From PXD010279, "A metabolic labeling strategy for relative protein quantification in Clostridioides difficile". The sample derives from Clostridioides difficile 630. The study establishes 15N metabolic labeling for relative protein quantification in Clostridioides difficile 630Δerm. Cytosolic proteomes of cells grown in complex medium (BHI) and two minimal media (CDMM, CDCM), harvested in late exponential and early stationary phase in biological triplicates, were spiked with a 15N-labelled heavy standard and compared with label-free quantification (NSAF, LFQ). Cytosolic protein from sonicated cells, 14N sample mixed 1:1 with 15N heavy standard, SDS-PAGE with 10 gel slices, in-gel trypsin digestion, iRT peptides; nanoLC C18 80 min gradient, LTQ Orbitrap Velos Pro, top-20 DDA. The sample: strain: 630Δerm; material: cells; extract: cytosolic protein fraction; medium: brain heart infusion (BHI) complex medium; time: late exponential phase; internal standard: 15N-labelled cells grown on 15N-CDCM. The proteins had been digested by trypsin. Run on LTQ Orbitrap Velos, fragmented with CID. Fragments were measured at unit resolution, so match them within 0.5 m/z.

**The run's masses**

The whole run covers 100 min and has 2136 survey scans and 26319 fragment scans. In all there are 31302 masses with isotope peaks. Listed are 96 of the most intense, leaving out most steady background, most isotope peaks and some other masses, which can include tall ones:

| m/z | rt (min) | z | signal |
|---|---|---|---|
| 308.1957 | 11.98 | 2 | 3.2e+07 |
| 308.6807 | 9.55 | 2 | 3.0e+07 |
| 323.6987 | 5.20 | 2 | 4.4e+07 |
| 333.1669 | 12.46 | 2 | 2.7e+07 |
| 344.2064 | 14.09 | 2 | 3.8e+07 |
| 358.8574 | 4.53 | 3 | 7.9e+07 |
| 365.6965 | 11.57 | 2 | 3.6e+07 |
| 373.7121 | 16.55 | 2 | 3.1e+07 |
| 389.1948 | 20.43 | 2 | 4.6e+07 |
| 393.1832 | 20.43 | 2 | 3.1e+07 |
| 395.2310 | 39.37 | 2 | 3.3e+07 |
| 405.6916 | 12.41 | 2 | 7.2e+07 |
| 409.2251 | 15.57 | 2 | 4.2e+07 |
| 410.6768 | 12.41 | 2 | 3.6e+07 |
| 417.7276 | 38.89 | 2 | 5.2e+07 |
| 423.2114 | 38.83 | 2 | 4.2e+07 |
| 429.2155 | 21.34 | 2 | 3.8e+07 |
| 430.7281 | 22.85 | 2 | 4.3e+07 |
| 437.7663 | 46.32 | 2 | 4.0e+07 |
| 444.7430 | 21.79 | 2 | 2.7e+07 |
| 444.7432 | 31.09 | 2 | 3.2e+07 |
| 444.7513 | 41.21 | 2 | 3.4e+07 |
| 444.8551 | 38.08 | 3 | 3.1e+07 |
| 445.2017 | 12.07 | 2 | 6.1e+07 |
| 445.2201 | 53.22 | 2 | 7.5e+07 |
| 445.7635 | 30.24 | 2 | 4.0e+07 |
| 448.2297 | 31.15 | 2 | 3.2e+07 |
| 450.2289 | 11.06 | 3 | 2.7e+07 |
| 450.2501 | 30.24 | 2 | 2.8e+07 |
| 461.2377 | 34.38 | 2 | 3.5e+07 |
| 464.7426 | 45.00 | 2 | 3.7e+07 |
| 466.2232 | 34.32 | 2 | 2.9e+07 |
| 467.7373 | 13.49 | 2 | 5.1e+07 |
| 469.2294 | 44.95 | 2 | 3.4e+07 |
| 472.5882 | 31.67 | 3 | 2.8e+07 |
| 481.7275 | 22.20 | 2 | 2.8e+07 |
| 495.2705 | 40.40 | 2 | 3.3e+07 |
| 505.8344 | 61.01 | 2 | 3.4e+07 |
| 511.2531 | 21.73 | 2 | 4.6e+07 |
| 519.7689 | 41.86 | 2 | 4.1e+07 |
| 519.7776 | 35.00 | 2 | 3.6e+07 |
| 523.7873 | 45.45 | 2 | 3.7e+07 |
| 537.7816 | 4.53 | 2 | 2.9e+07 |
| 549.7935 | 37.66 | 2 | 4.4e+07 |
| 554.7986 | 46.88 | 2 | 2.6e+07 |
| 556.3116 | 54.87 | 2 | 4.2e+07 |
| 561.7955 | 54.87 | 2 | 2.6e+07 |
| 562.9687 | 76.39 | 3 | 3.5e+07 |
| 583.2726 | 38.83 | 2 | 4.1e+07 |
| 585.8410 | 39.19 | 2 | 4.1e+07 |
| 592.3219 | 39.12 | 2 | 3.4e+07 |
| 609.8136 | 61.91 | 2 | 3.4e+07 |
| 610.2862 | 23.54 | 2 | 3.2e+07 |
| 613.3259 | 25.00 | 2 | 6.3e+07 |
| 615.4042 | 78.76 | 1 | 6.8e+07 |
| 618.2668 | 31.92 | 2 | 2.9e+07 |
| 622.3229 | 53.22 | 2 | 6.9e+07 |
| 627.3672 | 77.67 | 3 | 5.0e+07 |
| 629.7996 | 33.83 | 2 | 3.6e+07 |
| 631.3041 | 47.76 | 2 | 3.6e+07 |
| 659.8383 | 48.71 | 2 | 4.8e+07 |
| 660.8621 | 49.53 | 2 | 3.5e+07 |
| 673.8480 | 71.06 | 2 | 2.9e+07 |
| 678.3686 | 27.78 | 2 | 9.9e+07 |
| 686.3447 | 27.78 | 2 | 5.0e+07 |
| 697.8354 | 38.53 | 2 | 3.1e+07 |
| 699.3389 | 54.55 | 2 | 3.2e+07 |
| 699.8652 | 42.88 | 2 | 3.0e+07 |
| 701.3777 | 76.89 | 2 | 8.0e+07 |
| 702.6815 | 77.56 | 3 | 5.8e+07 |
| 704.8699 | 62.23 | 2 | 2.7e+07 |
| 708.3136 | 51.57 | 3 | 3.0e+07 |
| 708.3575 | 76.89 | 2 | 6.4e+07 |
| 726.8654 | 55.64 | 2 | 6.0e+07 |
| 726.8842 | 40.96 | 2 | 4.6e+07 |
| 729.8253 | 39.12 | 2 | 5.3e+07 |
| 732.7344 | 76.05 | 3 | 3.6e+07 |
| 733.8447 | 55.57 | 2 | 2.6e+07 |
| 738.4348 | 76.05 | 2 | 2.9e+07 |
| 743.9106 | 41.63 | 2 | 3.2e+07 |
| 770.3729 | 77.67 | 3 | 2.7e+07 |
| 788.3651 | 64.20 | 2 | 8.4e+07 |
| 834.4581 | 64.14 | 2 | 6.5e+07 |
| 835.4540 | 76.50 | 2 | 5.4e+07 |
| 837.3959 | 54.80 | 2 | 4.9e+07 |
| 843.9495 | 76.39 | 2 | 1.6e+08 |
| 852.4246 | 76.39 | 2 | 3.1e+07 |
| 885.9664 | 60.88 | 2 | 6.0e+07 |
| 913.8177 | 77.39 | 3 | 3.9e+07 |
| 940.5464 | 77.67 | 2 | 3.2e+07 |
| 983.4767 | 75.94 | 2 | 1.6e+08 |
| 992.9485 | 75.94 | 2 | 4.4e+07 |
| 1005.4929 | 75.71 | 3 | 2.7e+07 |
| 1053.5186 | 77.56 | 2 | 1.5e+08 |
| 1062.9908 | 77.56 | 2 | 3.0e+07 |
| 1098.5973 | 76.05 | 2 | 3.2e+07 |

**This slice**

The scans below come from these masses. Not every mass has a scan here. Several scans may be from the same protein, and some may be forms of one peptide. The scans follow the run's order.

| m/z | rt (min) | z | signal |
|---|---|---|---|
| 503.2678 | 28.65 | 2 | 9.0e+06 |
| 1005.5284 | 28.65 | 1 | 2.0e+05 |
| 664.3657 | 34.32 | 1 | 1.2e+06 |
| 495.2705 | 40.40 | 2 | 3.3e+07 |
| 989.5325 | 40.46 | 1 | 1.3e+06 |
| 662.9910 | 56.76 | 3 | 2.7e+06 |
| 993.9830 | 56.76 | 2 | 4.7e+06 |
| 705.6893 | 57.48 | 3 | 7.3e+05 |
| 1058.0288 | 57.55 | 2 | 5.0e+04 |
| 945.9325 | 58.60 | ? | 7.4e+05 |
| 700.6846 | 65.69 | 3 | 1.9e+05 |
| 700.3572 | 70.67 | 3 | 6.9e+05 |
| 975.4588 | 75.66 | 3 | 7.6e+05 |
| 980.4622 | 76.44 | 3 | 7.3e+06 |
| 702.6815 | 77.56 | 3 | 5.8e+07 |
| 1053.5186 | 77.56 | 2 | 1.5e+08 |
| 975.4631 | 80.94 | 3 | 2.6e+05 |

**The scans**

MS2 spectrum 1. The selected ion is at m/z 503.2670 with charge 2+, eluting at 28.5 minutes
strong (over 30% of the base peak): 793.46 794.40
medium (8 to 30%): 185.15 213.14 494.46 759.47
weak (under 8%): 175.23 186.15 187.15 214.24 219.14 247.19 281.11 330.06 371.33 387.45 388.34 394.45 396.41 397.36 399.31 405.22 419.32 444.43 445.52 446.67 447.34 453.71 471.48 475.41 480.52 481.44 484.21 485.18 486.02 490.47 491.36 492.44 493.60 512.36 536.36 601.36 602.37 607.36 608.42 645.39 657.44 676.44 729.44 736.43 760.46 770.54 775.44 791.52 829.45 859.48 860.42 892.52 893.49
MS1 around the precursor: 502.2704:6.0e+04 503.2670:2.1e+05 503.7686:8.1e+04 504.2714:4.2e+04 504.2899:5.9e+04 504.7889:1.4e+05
Proposed sequence: IVGEAM[Oxidation]LEK
Chance of being right: 99%
Competing matches: none found
Protein: (R)-2-hydroxy-4-methylpentanoate CoA-transferase (hadA, Q5U921)
Annotation: 607.36 (y5), 793.46 (y7), 892.52 (y8), 213.14 (b2), 399.31 (b4), 859.48 (b8), 185.15 (a2), 494.46 (precursor-H2O^2), 608.42 (y5 iso1), 794.40 (y7 iso1), 860.42 (b8 iso1), 893.49 (y8 iso1)

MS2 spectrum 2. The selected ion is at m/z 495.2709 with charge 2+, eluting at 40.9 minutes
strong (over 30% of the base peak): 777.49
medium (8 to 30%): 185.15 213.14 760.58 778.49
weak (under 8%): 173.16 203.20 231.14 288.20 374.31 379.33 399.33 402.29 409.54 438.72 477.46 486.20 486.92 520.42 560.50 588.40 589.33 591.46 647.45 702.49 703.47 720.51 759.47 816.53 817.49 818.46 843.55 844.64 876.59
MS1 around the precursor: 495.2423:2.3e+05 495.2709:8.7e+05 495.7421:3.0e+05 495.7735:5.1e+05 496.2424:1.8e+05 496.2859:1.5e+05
Against scan 1, the neutral mass is about 15.99 Da lighter. Shared peaks include scan 1's b2 and b4. Moved by the same mass: that scan's b8 to 843.55, y5 to 591.46, y7 to 777.49, y8 to 876.59.
Proposed sequence: IVGEAMLEK
Chance of being right: 99%
Competing matches: none found
Protein: (R)-2-hydroxy-4-methylpentanoate CoA-transferase (hadA, Q5U921)
Annotation: 591.46 (y5), 777.49 (y7), 876.59 (y8), 213.14 (b2), 399.33 (b4), 843.55 (b8), 703.47 (y6-NH3), 760.58 (y7-NH3), 185.15 (a2), 778.49 (y7 iso1), 844.64 (b8 iso1)

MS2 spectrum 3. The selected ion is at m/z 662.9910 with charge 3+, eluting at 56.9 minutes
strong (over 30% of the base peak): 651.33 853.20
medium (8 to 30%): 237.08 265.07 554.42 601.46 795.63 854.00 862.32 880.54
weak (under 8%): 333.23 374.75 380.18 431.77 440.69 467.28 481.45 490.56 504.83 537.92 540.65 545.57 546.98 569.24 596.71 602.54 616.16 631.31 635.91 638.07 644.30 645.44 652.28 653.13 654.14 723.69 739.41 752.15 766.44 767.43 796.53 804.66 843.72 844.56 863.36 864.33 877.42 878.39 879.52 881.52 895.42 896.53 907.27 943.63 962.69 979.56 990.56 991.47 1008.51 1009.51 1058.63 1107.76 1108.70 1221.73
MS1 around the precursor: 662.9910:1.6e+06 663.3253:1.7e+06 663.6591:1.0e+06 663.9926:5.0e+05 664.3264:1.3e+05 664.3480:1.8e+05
Proposed sequence: TYDSGNTGVLVNTPVM[Oxidation]FR
Chance of being right: 99%
Competing matches: none found
Protein: (R)-2-hydroxy-4-methylpentanoate CoA-transferase (hadA, Q5U921)
Annotation: 766.44 (y6), 880.54 (y7), 440.69 (y7^2), 546.98 (y9^2), 265.07 (b2), 380.18 (b3), 895.42 (b9), 1008.51 (b10), 504.83 (b10^2), 554.42 (b11^2), 537.92 (y9-H2O^2), 795.63 (y15-H2O^2), 853.20 (y16-H2O^2), 237.08 (a2), 862.32 (y16^2 or y7-H2O), 767.43 (y6 iso1), 881.52 (y7 iso1), 896.53 (b9 iso1), 1009.51 (b10 iso1)

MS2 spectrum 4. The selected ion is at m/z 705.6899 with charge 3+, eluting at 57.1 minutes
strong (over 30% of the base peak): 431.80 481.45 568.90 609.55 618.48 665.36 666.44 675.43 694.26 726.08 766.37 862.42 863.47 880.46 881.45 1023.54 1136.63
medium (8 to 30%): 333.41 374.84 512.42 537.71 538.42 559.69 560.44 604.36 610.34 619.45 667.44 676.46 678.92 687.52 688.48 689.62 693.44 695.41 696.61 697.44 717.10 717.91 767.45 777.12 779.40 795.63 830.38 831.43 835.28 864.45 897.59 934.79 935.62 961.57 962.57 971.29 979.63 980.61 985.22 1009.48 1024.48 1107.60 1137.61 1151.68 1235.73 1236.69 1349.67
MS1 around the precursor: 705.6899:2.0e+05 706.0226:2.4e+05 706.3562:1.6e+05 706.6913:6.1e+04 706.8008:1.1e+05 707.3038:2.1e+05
Compared with scan 3, this peptide measures about 128.10 Da heavier. Shared peaks include that scan's y7. Shifted by that mass, divided by the ion's charge: that scan's b9 to 1023.54 (b10 here), b10 to 1136.63 (b11 here), b10^2 to 568.90 (b11^2 here), b11^2 to 618.48 (b12^2 here).
Proposed sequence: KTYDSGNTGVLVNTPVM[Oxidation]FR
Chance of being right: 99%
Competing matches: none found
Protein: (R)-2-hydroxy-4-methylpentanoate CoA-transferase (hadA, Q5U921)
Annotation: 665.36 (y5), 333.41 (y5^2), 880.46 (y7), 979.63 (y8), 862.42 (y16^2), 1023.54 (b10), 512.42 (b10^2), 1136.63 (b11), 568.90 (b11^2), 1235.73 (b12), 618.48 (b12^2), 726.08 (b14^2), 897.59 (b17^2), 971.29 (b18^2), 795.63 (y15-H2O^2), 609.55 (b12-H2O^2), 717.10 (b14-H2O^2), 675.43 (y12^2 or b13^2), 766.37 (y6 or b7), 1349.67 (b13 or y12), 666.44 (y5 iso1), 881.45 (y7 iso1), 980.61 (y8 iso1), 1024.48 (b10 iso1), 1137.61 (b11 iso1), 1236.69 (b12 iso1)

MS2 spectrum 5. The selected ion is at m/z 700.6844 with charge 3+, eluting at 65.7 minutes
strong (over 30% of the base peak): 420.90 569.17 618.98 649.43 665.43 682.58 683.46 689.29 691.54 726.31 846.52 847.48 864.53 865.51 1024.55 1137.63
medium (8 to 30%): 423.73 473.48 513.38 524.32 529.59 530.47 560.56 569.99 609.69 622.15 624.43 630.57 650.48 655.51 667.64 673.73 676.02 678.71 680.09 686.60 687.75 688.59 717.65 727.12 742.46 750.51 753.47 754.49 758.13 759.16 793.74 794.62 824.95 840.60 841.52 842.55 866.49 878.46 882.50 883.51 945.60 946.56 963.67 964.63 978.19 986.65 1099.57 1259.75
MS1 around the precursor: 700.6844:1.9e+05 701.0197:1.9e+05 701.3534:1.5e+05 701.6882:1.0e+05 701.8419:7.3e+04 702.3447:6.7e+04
Against scan 4, this peptide measures about 15.02 Da lighter. The peaks in common include that scan's b11^2, b12^2 and b14^2.
Proposed sequence: KTYDSGN[Deamidated]TGVLVNTPVMFR
Chance of being right: 80%
Competing matches: other (20%)
Protein: (R)-2-hydroxy-4-methylpentanoate CoA-transferase (hadA, Q5U921), if the peptide is right
Annotation: 649.43 (y5), 750.51 (y6), 864.53 (y7), 667.64 (y12^2), 753.47 (y14^2), 986.65 (y18^2), 1024.55 (b10), 1137.63 (b11), 569.17 (b11^2), 618.98 (b12^2), 676.02 (b13^2), 726.31 (b14^2), 945.60 (y8-H2O), 560.56 (b11-H2O^2), 717.65 (b14-H2O^2), 963.67 (y8 or b18^2), 650.48 (y5 iso1), 946.56 (y8-H2O iso1)

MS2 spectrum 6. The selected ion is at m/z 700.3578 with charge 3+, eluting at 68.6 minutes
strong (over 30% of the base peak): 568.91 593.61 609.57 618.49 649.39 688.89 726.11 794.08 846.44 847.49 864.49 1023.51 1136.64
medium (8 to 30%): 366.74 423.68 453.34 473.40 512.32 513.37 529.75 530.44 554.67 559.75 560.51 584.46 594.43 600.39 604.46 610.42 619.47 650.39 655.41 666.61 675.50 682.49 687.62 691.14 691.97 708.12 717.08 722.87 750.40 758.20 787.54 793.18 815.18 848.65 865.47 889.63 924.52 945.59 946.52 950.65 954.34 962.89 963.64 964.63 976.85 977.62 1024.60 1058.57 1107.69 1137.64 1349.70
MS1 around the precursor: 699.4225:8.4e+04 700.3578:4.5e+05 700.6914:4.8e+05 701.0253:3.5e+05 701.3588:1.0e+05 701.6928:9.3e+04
Relative to scan 4, the neutral mass is about 16.00 Da lighter. The peaks in common include scan 4's b10, b10^2, b11, b11^2, b12^2 and b14^2. Shifted by that mass, divided by the ion's charge: scan 4's b17^2 to 889.63, y5 to 649.39, y7 to 864.49, y8 to 963.64.
Proposed sequence: KTYDSGNTGVLVNTPVMFR
Chance of being right: 99%
Competing matches: none found
Protein: (R)-2-hydroxy-4-methylpentanoate CoA-transferase (hadA, Q5U921)
Annotation: 453.34 (y3), 649.39 (y5), 750.40 (y6), 864.49 (y7), 963.64 (y8), 924.52 (b9), 1023.51 (b10), 512.32 (b10^2), 1136.64 (b11), 568.91 (b11^2), 618.49 (b12^2), 1349.70 (b13), 675.50 (b13^2), 726.11 (b14^2), 889.63 (b17^2), 846.44 (y7-H2O), 609.57 (b12-H2O^2), 666.61 (b13-H2O^2), 717.08 (b14-H2O^2), 815.18 (b16-H2O^2), 650.39 (y5 iso1), 847.49 (y7-H2O iso1), 865.47 (y7 iso1), 964.63 (y8 iso1), 1024.60 (b10 iso1), 1137.64 (b11 iso1)

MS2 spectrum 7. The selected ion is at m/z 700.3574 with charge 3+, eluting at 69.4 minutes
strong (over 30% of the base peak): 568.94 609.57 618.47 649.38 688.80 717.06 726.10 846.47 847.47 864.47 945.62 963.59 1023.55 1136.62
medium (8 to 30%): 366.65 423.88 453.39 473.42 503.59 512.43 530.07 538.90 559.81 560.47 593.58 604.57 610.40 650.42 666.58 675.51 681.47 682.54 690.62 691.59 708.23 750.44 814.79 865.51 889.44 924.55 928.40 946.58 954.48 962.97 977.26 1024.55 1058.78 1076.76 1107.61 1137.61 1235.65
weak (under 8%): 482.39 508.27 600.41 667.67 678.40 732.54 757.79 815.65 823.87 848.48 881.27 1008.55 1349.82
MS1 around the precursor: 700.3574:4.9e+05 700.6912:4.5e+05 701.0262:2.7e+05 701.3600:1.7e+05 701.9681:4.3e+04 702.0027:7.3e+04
Same precursor as scan 6. Shared peaks include scan 6's b13^2, b14^2, b17^2, y3, y5, y6, y7 and y8.
Proposed sequence: KTYDSGNTGVLVNTPVMFR
Chance of being right: 99%
Competing matches: none found
Protein: (R)-2-hydroxy-4-methylpentanoate CoA-transferase (hadA, Q5U921)
Annotation: 453.39 (y3), 649.38 (y5), 750.44 (y6), 864.47 (y7), 963.59 (y8), 482.39 (y8^2), 1076.76 (y9), 538.90 (y9^2), 508.27 (b4), 924.55 (b9), 1023.55 (b10), 512.43 (b10^2), 1136.62 (b11), 568.94 (b11^2), 1235.65 (b12), 618.47 (b12^2), 1349.82 (b13), 675.51 (b13^2), 726.10 (b14^2), 823.87 (b16^2), 889.44 (b17^2), 962.97 (b18^2), 732.54 (y6-H2O), 846.47 (y7-H2O), 559.81 (b11-H2O^2), 609.57 (b12-H2O^2), 666.58 (b13-H2O^2), 717.06 (b14-H2O^2), 650.42 (y5 iso1), 847.47 (y7-H2O iso1), 865.51 (y7 iso1), 1024.55 (b10 iso1), 1137.61 (b11 iso1)

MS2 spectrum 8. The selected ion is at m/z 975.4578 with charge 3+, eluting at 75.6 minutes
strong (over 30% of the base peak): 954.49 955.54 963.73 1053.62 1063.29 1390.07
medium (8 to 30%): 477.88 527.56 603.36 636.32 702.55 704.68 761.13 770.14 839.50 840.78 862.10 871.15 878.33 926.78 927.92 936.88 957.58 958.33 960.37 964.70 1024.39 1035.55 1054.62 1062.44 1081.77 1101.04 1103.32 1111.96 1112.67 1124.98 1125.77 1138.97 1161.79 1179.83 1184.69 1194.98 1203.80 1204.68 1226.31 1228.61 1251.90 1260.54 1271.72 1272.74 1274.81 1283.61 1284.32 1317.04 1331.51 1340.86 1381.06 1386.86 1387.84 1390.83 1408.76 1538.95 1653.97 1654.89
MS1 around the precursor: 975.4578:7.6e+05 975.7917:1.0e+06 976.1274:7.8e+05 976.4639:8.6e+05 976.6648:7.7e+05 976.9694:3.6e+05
Proposed sequence: EYILEDDRYNNIDSMVN[Deamidated]HVEDLVK
Chance of being right: 98%
Competing matches: none found
Protein: (R)-2-hydroxy-4-methylpentanoate CoA-transferase (hadA, Q5U921)
Annotation: 603.36 (y5), 702.55 (y6), 839.50 (y7), 954.49 (y8), 477.88 (y8^2), 1053.62 (y9), 527.56 (y9^2), 1184.69 (y10), 1271.72 (y11), 1386.86 (y12), 1024.39 (y17^2), 1081.77 (y18^2), 1138.97 (y19^2), 1203.80 (y20^2), 840.78 (y21^3), 770.14 (b12^2), 871.15 (b14^2), 1111.96 (b18^2), 1161.79 (b19^2), 1226.31 (b20^2), 1390.07 (b23^2), 761.13 (b12-H2O^2), 862.10 (b14-H2O^2), 1274.81 (b21-H2O^2), 878.33 (b7 or y22^3), 1283.61 (b21^2 or a10), 955.54 (y8 iso1), 1054.62 (y9 iso1), 1272.74 (y11 iso1), 1387.84 (y12 iso1)

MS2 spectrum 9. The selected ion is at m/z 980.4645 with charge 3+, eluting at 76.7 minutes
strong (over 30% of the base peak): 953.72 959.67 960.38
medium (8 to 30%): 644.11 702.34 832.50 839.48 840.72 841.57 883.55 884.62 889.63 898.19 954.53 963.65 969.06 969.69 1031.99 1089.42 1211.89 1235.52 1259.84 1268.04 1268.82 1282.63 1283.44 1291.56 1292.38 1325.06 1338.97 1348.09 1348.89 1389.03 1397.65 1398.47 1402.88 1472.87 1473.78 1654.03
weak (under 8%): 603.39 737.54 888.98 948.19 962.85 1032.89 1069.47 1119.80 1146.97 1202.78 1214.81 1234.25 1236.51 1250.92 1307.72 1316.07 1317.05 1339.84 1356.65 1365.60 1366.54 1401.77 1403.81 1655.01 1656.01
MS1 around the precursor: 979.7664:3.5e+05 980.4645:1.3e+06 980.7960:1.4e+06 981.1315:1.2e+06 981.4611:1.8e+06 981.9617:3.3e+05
Compared with scan 8, this peptide measures about 15.02 Da heavier. Shared peaks include that scan's y5, y6 and y7. Moved by the same mass, divided by the ion's charge: scan 8's b18^2 to 1119.80, y12 to 1401.77, y17^2 to 1031.99, y18^2 to 1089.42.
Proposed sequence: EYILEDDRYNNIDSM[Oxidation]VNHVEDLVK
Chance of being right: 99%
Competing matches: none found
Protein: (R)-2-hydroxy-4-methylpentanoate CoA-transferase (hadA, Q5U921)
Annotation: 603.39 (y5), 702.34 (y6), 839.48 (y7), 644.11 (y11^2), 1401.77 (y12), 1031.99 (y17^2), 1089.42 (y18^2), 1268.04 (y21^2), 1119.80 (b18^2), 1291.56 (b21^2), 1348.09 (b22^2), 953.72 (y16^2 or y8)

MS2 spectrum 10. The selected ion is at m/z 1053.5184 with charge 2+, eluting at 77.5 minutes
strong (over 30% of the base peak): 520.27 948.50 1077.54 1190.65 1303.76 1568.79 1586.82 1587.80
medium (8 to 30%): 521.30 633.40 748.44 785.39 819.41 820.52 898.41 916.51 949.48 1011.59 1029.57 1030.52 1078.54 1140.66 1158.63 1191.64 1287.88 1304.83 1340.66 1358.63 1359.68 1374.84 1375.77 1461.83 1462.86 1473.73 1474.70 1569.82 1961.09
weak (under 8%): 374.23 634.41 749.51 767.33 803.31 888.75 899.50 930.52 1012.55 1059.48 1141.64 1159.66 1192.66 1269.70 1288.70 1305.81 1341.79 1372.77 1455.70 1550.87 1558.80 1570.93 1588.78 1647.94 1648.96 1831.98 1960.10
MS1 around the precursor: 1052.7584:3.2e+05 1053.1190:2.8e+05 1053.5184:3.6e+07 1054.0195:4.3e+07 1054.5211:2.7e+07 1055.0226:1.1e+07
Proposed sequence: TLDEWSALLEEADLPFEK
Chance of being right: 99%
Competing matches: none found
Protein: (R)-2-hydroxy-4-methylpentanoate CoA-transferase (hadA, Q5U921)
Annotation: 520.27 (y4), 633.40 (y5), 748.44 (y6), 819.41 (y7), 948.50 (y8), 1077.54 (y9), 1190.65 (y10), 1303.76 (y11), 1374.84 (y12), 1461.83 (y13), 1647.94 (y14), 803.31 (b7), 916.51 (b8), 1029.57 (b9), 1158.63 (b10), 1358.63 (b12), 1473.73 (b13), 1586.82 (b14), 1960.10 (b17), 930.52 (y8-H2O), 1059.48 (y9-H2O), 785.39 (b7-H2O), 898.41 (b8-H2O), 1011.59 (b9-H2O), 1140.66 (b10-H2O), 1269.70 (b11-H2O), 1340.66 (b12-H2O), 1455.70 (b13-H2O), 1568.79 (b14-H2O), 1558.80 (a14), 521.30 (y4 iso1), 634.41 (y5 iso1), 749.51 (y6 iso1), 820.52 (y7 iso1), 949.48 (y8 iso1), 1030.52 (b9 iso1), 1078.54 (y9 iso1), 1141.64 (b10-H2O iso1), 1159.66 (b10 iso1), 1191.64 (y10 iso1), 1304.83 (y11 iso1), 1341.79 (b12-H2O iso1), 1359.68 (b12 iso1), 1375.77 (y12 iso1), 1462.86 (y13 iso1), 1474.70 (b13 iso1), 1569.82 (b14-H2O iso1), 1587.80 (b14 iso1), 1648.96 (y14 iso1)

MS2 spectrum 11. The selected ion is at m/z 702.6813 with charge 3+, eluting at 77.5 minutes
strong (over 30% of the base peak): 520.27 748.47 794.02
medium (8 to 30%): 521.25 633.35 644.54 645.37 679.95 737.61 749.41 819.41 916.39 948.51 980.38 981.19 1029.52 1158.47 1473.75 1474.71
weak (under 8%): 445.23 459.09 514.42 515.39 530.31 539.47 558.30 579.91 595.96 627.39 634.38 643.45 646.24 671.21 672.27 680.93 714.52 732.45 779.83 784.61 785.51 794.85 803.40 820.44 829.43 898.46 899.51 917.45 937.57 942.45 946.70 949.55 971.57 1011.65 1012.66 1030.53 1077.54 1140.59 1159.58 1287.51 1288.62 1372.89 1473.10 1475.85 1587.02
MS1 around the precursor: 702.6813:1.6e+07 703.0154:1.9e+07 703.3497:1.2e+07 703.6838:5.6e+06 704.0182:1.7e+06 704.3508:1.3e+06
Same neutral mass as scan 10, in a different charge state and at about the same time. Shared peaks include scan 10's b10, b13, y4, y5, y6, y7, y8 and y9.
Proposed sequence: TLDEWSALLEEADLPFEK
Chance of being right: 99%
Competing matches: none found
Protein: (R)-2-hydroxy-4-methylpentanoate CoA-transferase (hadA, Q5U921)
Annotation: 520.27 (y4), 633.35 (y5), 748.47 (y6), 819.41 (y7), 948.51 (y8), 1077.54 (y9), 539.47 (y9^2), 595.96 (y10^2), 946.70 (y16^2), 732.45 (b6), 803.40 (b7), 916.39 (b8), 1029.52 (b9), 515.39 (b9^2), 1158.47 (b10), 579.91 (b10^2), 1287.51 (b11), 644.54 (b11^2), 679.95 (b12^2), 1473.75 (b13), 737.61 (b13^2), 794.02 (b14^2), 980.38 (b17^2), 530.31 (y9-H2O^2), 898.46 (b8-H2O), 1140.59 (b10-H2O), 971.57 (b17-H2O^2), 521.25 (y4 iso1), 634.38 (y5 iso1), 749.41 (y6 iso1), 820.44 (y7 iso1), 899.51 (b8-H2O iso1), 917.45 (b8 iso1), 949.55 (y8 iso1), 1030.53 (b9 iso1), 1159.58 (b10 iso1), 1288.62 (b11 iso1), 1474.71 (b13 iso1)

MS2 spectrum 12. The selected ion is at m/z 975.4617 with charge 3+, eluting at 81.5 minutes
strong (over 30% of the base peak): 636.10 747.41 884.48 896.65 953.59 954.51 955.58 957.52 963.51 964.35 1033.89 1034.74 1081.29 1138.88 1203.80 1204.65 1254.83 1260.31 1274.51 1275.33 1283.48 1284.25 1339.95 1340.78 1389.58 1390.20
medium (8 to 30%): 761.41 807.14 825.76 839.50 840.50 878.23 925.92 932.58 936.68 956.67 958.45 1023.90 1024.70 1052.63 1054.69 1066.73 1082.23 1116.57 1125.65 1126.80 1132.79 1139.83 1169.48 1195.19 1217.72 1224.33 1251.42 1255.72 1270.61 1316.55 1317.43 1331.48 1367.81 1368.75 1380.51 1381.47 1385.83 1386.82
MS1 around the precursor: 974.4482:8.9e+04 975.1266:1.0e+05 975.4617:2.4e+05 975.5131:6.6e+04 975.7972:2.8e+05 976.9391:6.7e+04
Same precursor as scan 8, but 6 min later. A modification may sit on another residue here, which would move the fragments between the two sites. Recurring here: scan 8's b23^2, y7, y17^2, y19^2 and y20^2.
Proposed sequence: EYILEDDRYN[Deamidated]NIDSMVNHVEDLVK
Chance of being right: 60%
Competing matches: EYILEDDRYNN[Deamidated]IDSMVNHVEDLVK (30%)
Protein: (R)-2-hydroxy-4-methylpentanoate CoA-transferase (hadA, Q5U921)
Annotation under the best match: 839.50 (y7), 953.59 (y8), 1052.63 (y9), 1270.61 (y11), 1385.83 (y12), 807.14 (y14^2), 1023.90 (y17^2), 1138.88 (y19^2), 1203.80 (y20^2), 1260.31 (y21^2), 1316.55 (y22^2), 932.58 (y23^3), 1283.48 (b21^2), 1339.95 (b22^2), 1389.58 (b23^2), 761.41 (b12-H2O^2), 878.23 (b7 or y22^3), 1386.82 (y12 iso1)

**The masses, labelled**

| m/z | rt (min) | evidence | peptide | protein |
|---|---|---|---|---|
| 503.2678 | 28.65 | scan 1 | IVGEAM[Oxidation]LEK | hadA |
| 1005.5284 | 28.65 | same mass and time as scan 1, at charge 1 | IVGEAM[Oxidation]LEK | hadA |
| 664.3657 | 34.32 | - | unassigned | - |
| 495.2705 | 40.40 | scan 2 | IVGEAMLEK | hadA |
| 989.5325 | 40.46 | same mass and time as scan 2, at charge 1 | IVGEAMLEK | hadA |
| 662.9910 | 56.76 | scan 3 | TYDSGNTGVLVNTPVM[Oxidation]FR | hadA |
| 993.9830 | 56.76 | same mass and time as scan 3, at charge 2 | TYDSGNTGVLVNTPVM[Oxidation]FR | hadA |
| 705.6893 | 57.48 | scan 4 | KTYDSGNTGVLVNTPVM[Oxidation]FR | hadA |
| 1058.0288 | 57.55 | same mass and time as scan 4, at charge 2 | KTYDSGNTGVLVNTPVM[Oxidation]FR | hadA |
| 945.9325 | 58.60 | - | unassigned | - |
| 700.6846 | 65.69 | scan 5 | KTYDSGN[Deamidated]TGVLVNTPVMFR (uncertain) | hadA, if the peptide is right |
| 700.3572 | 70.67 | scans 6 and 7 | KTYDSGNTGVLVNTPVMFR | hadA |
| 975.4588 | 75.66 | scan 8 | EYILEDDRYNNIDSMVN[Deamidated]HVEDLVK | hadA |
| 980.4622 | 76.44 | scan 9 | EYILEDDRYNNIDSM[Oxidation]VNHVEDLVK | hadA |
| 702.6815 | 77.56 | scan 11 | TLDEWSALLEEADLPFEK | hadA |
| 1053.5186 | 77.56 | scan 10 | TLDEWSALLEEADLPFEK | hadA |
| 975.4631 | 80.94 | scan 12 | EYILEDDRYN[Deamidated]NIDSMVNHVEDLVK (site uncertain) | hadA |

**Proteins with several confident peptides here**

- Scans 1, 2, 3, 4, 6, 7, 8, 9, 10, 11 and 12: 5 peptides of (R)-2-hydroxy-4-methylpentanoate CoA-transferase (hadA, Q5U921). These scans cover residues 267-317 and 339-357 of its 399 residues. Scan 5 may belong here too.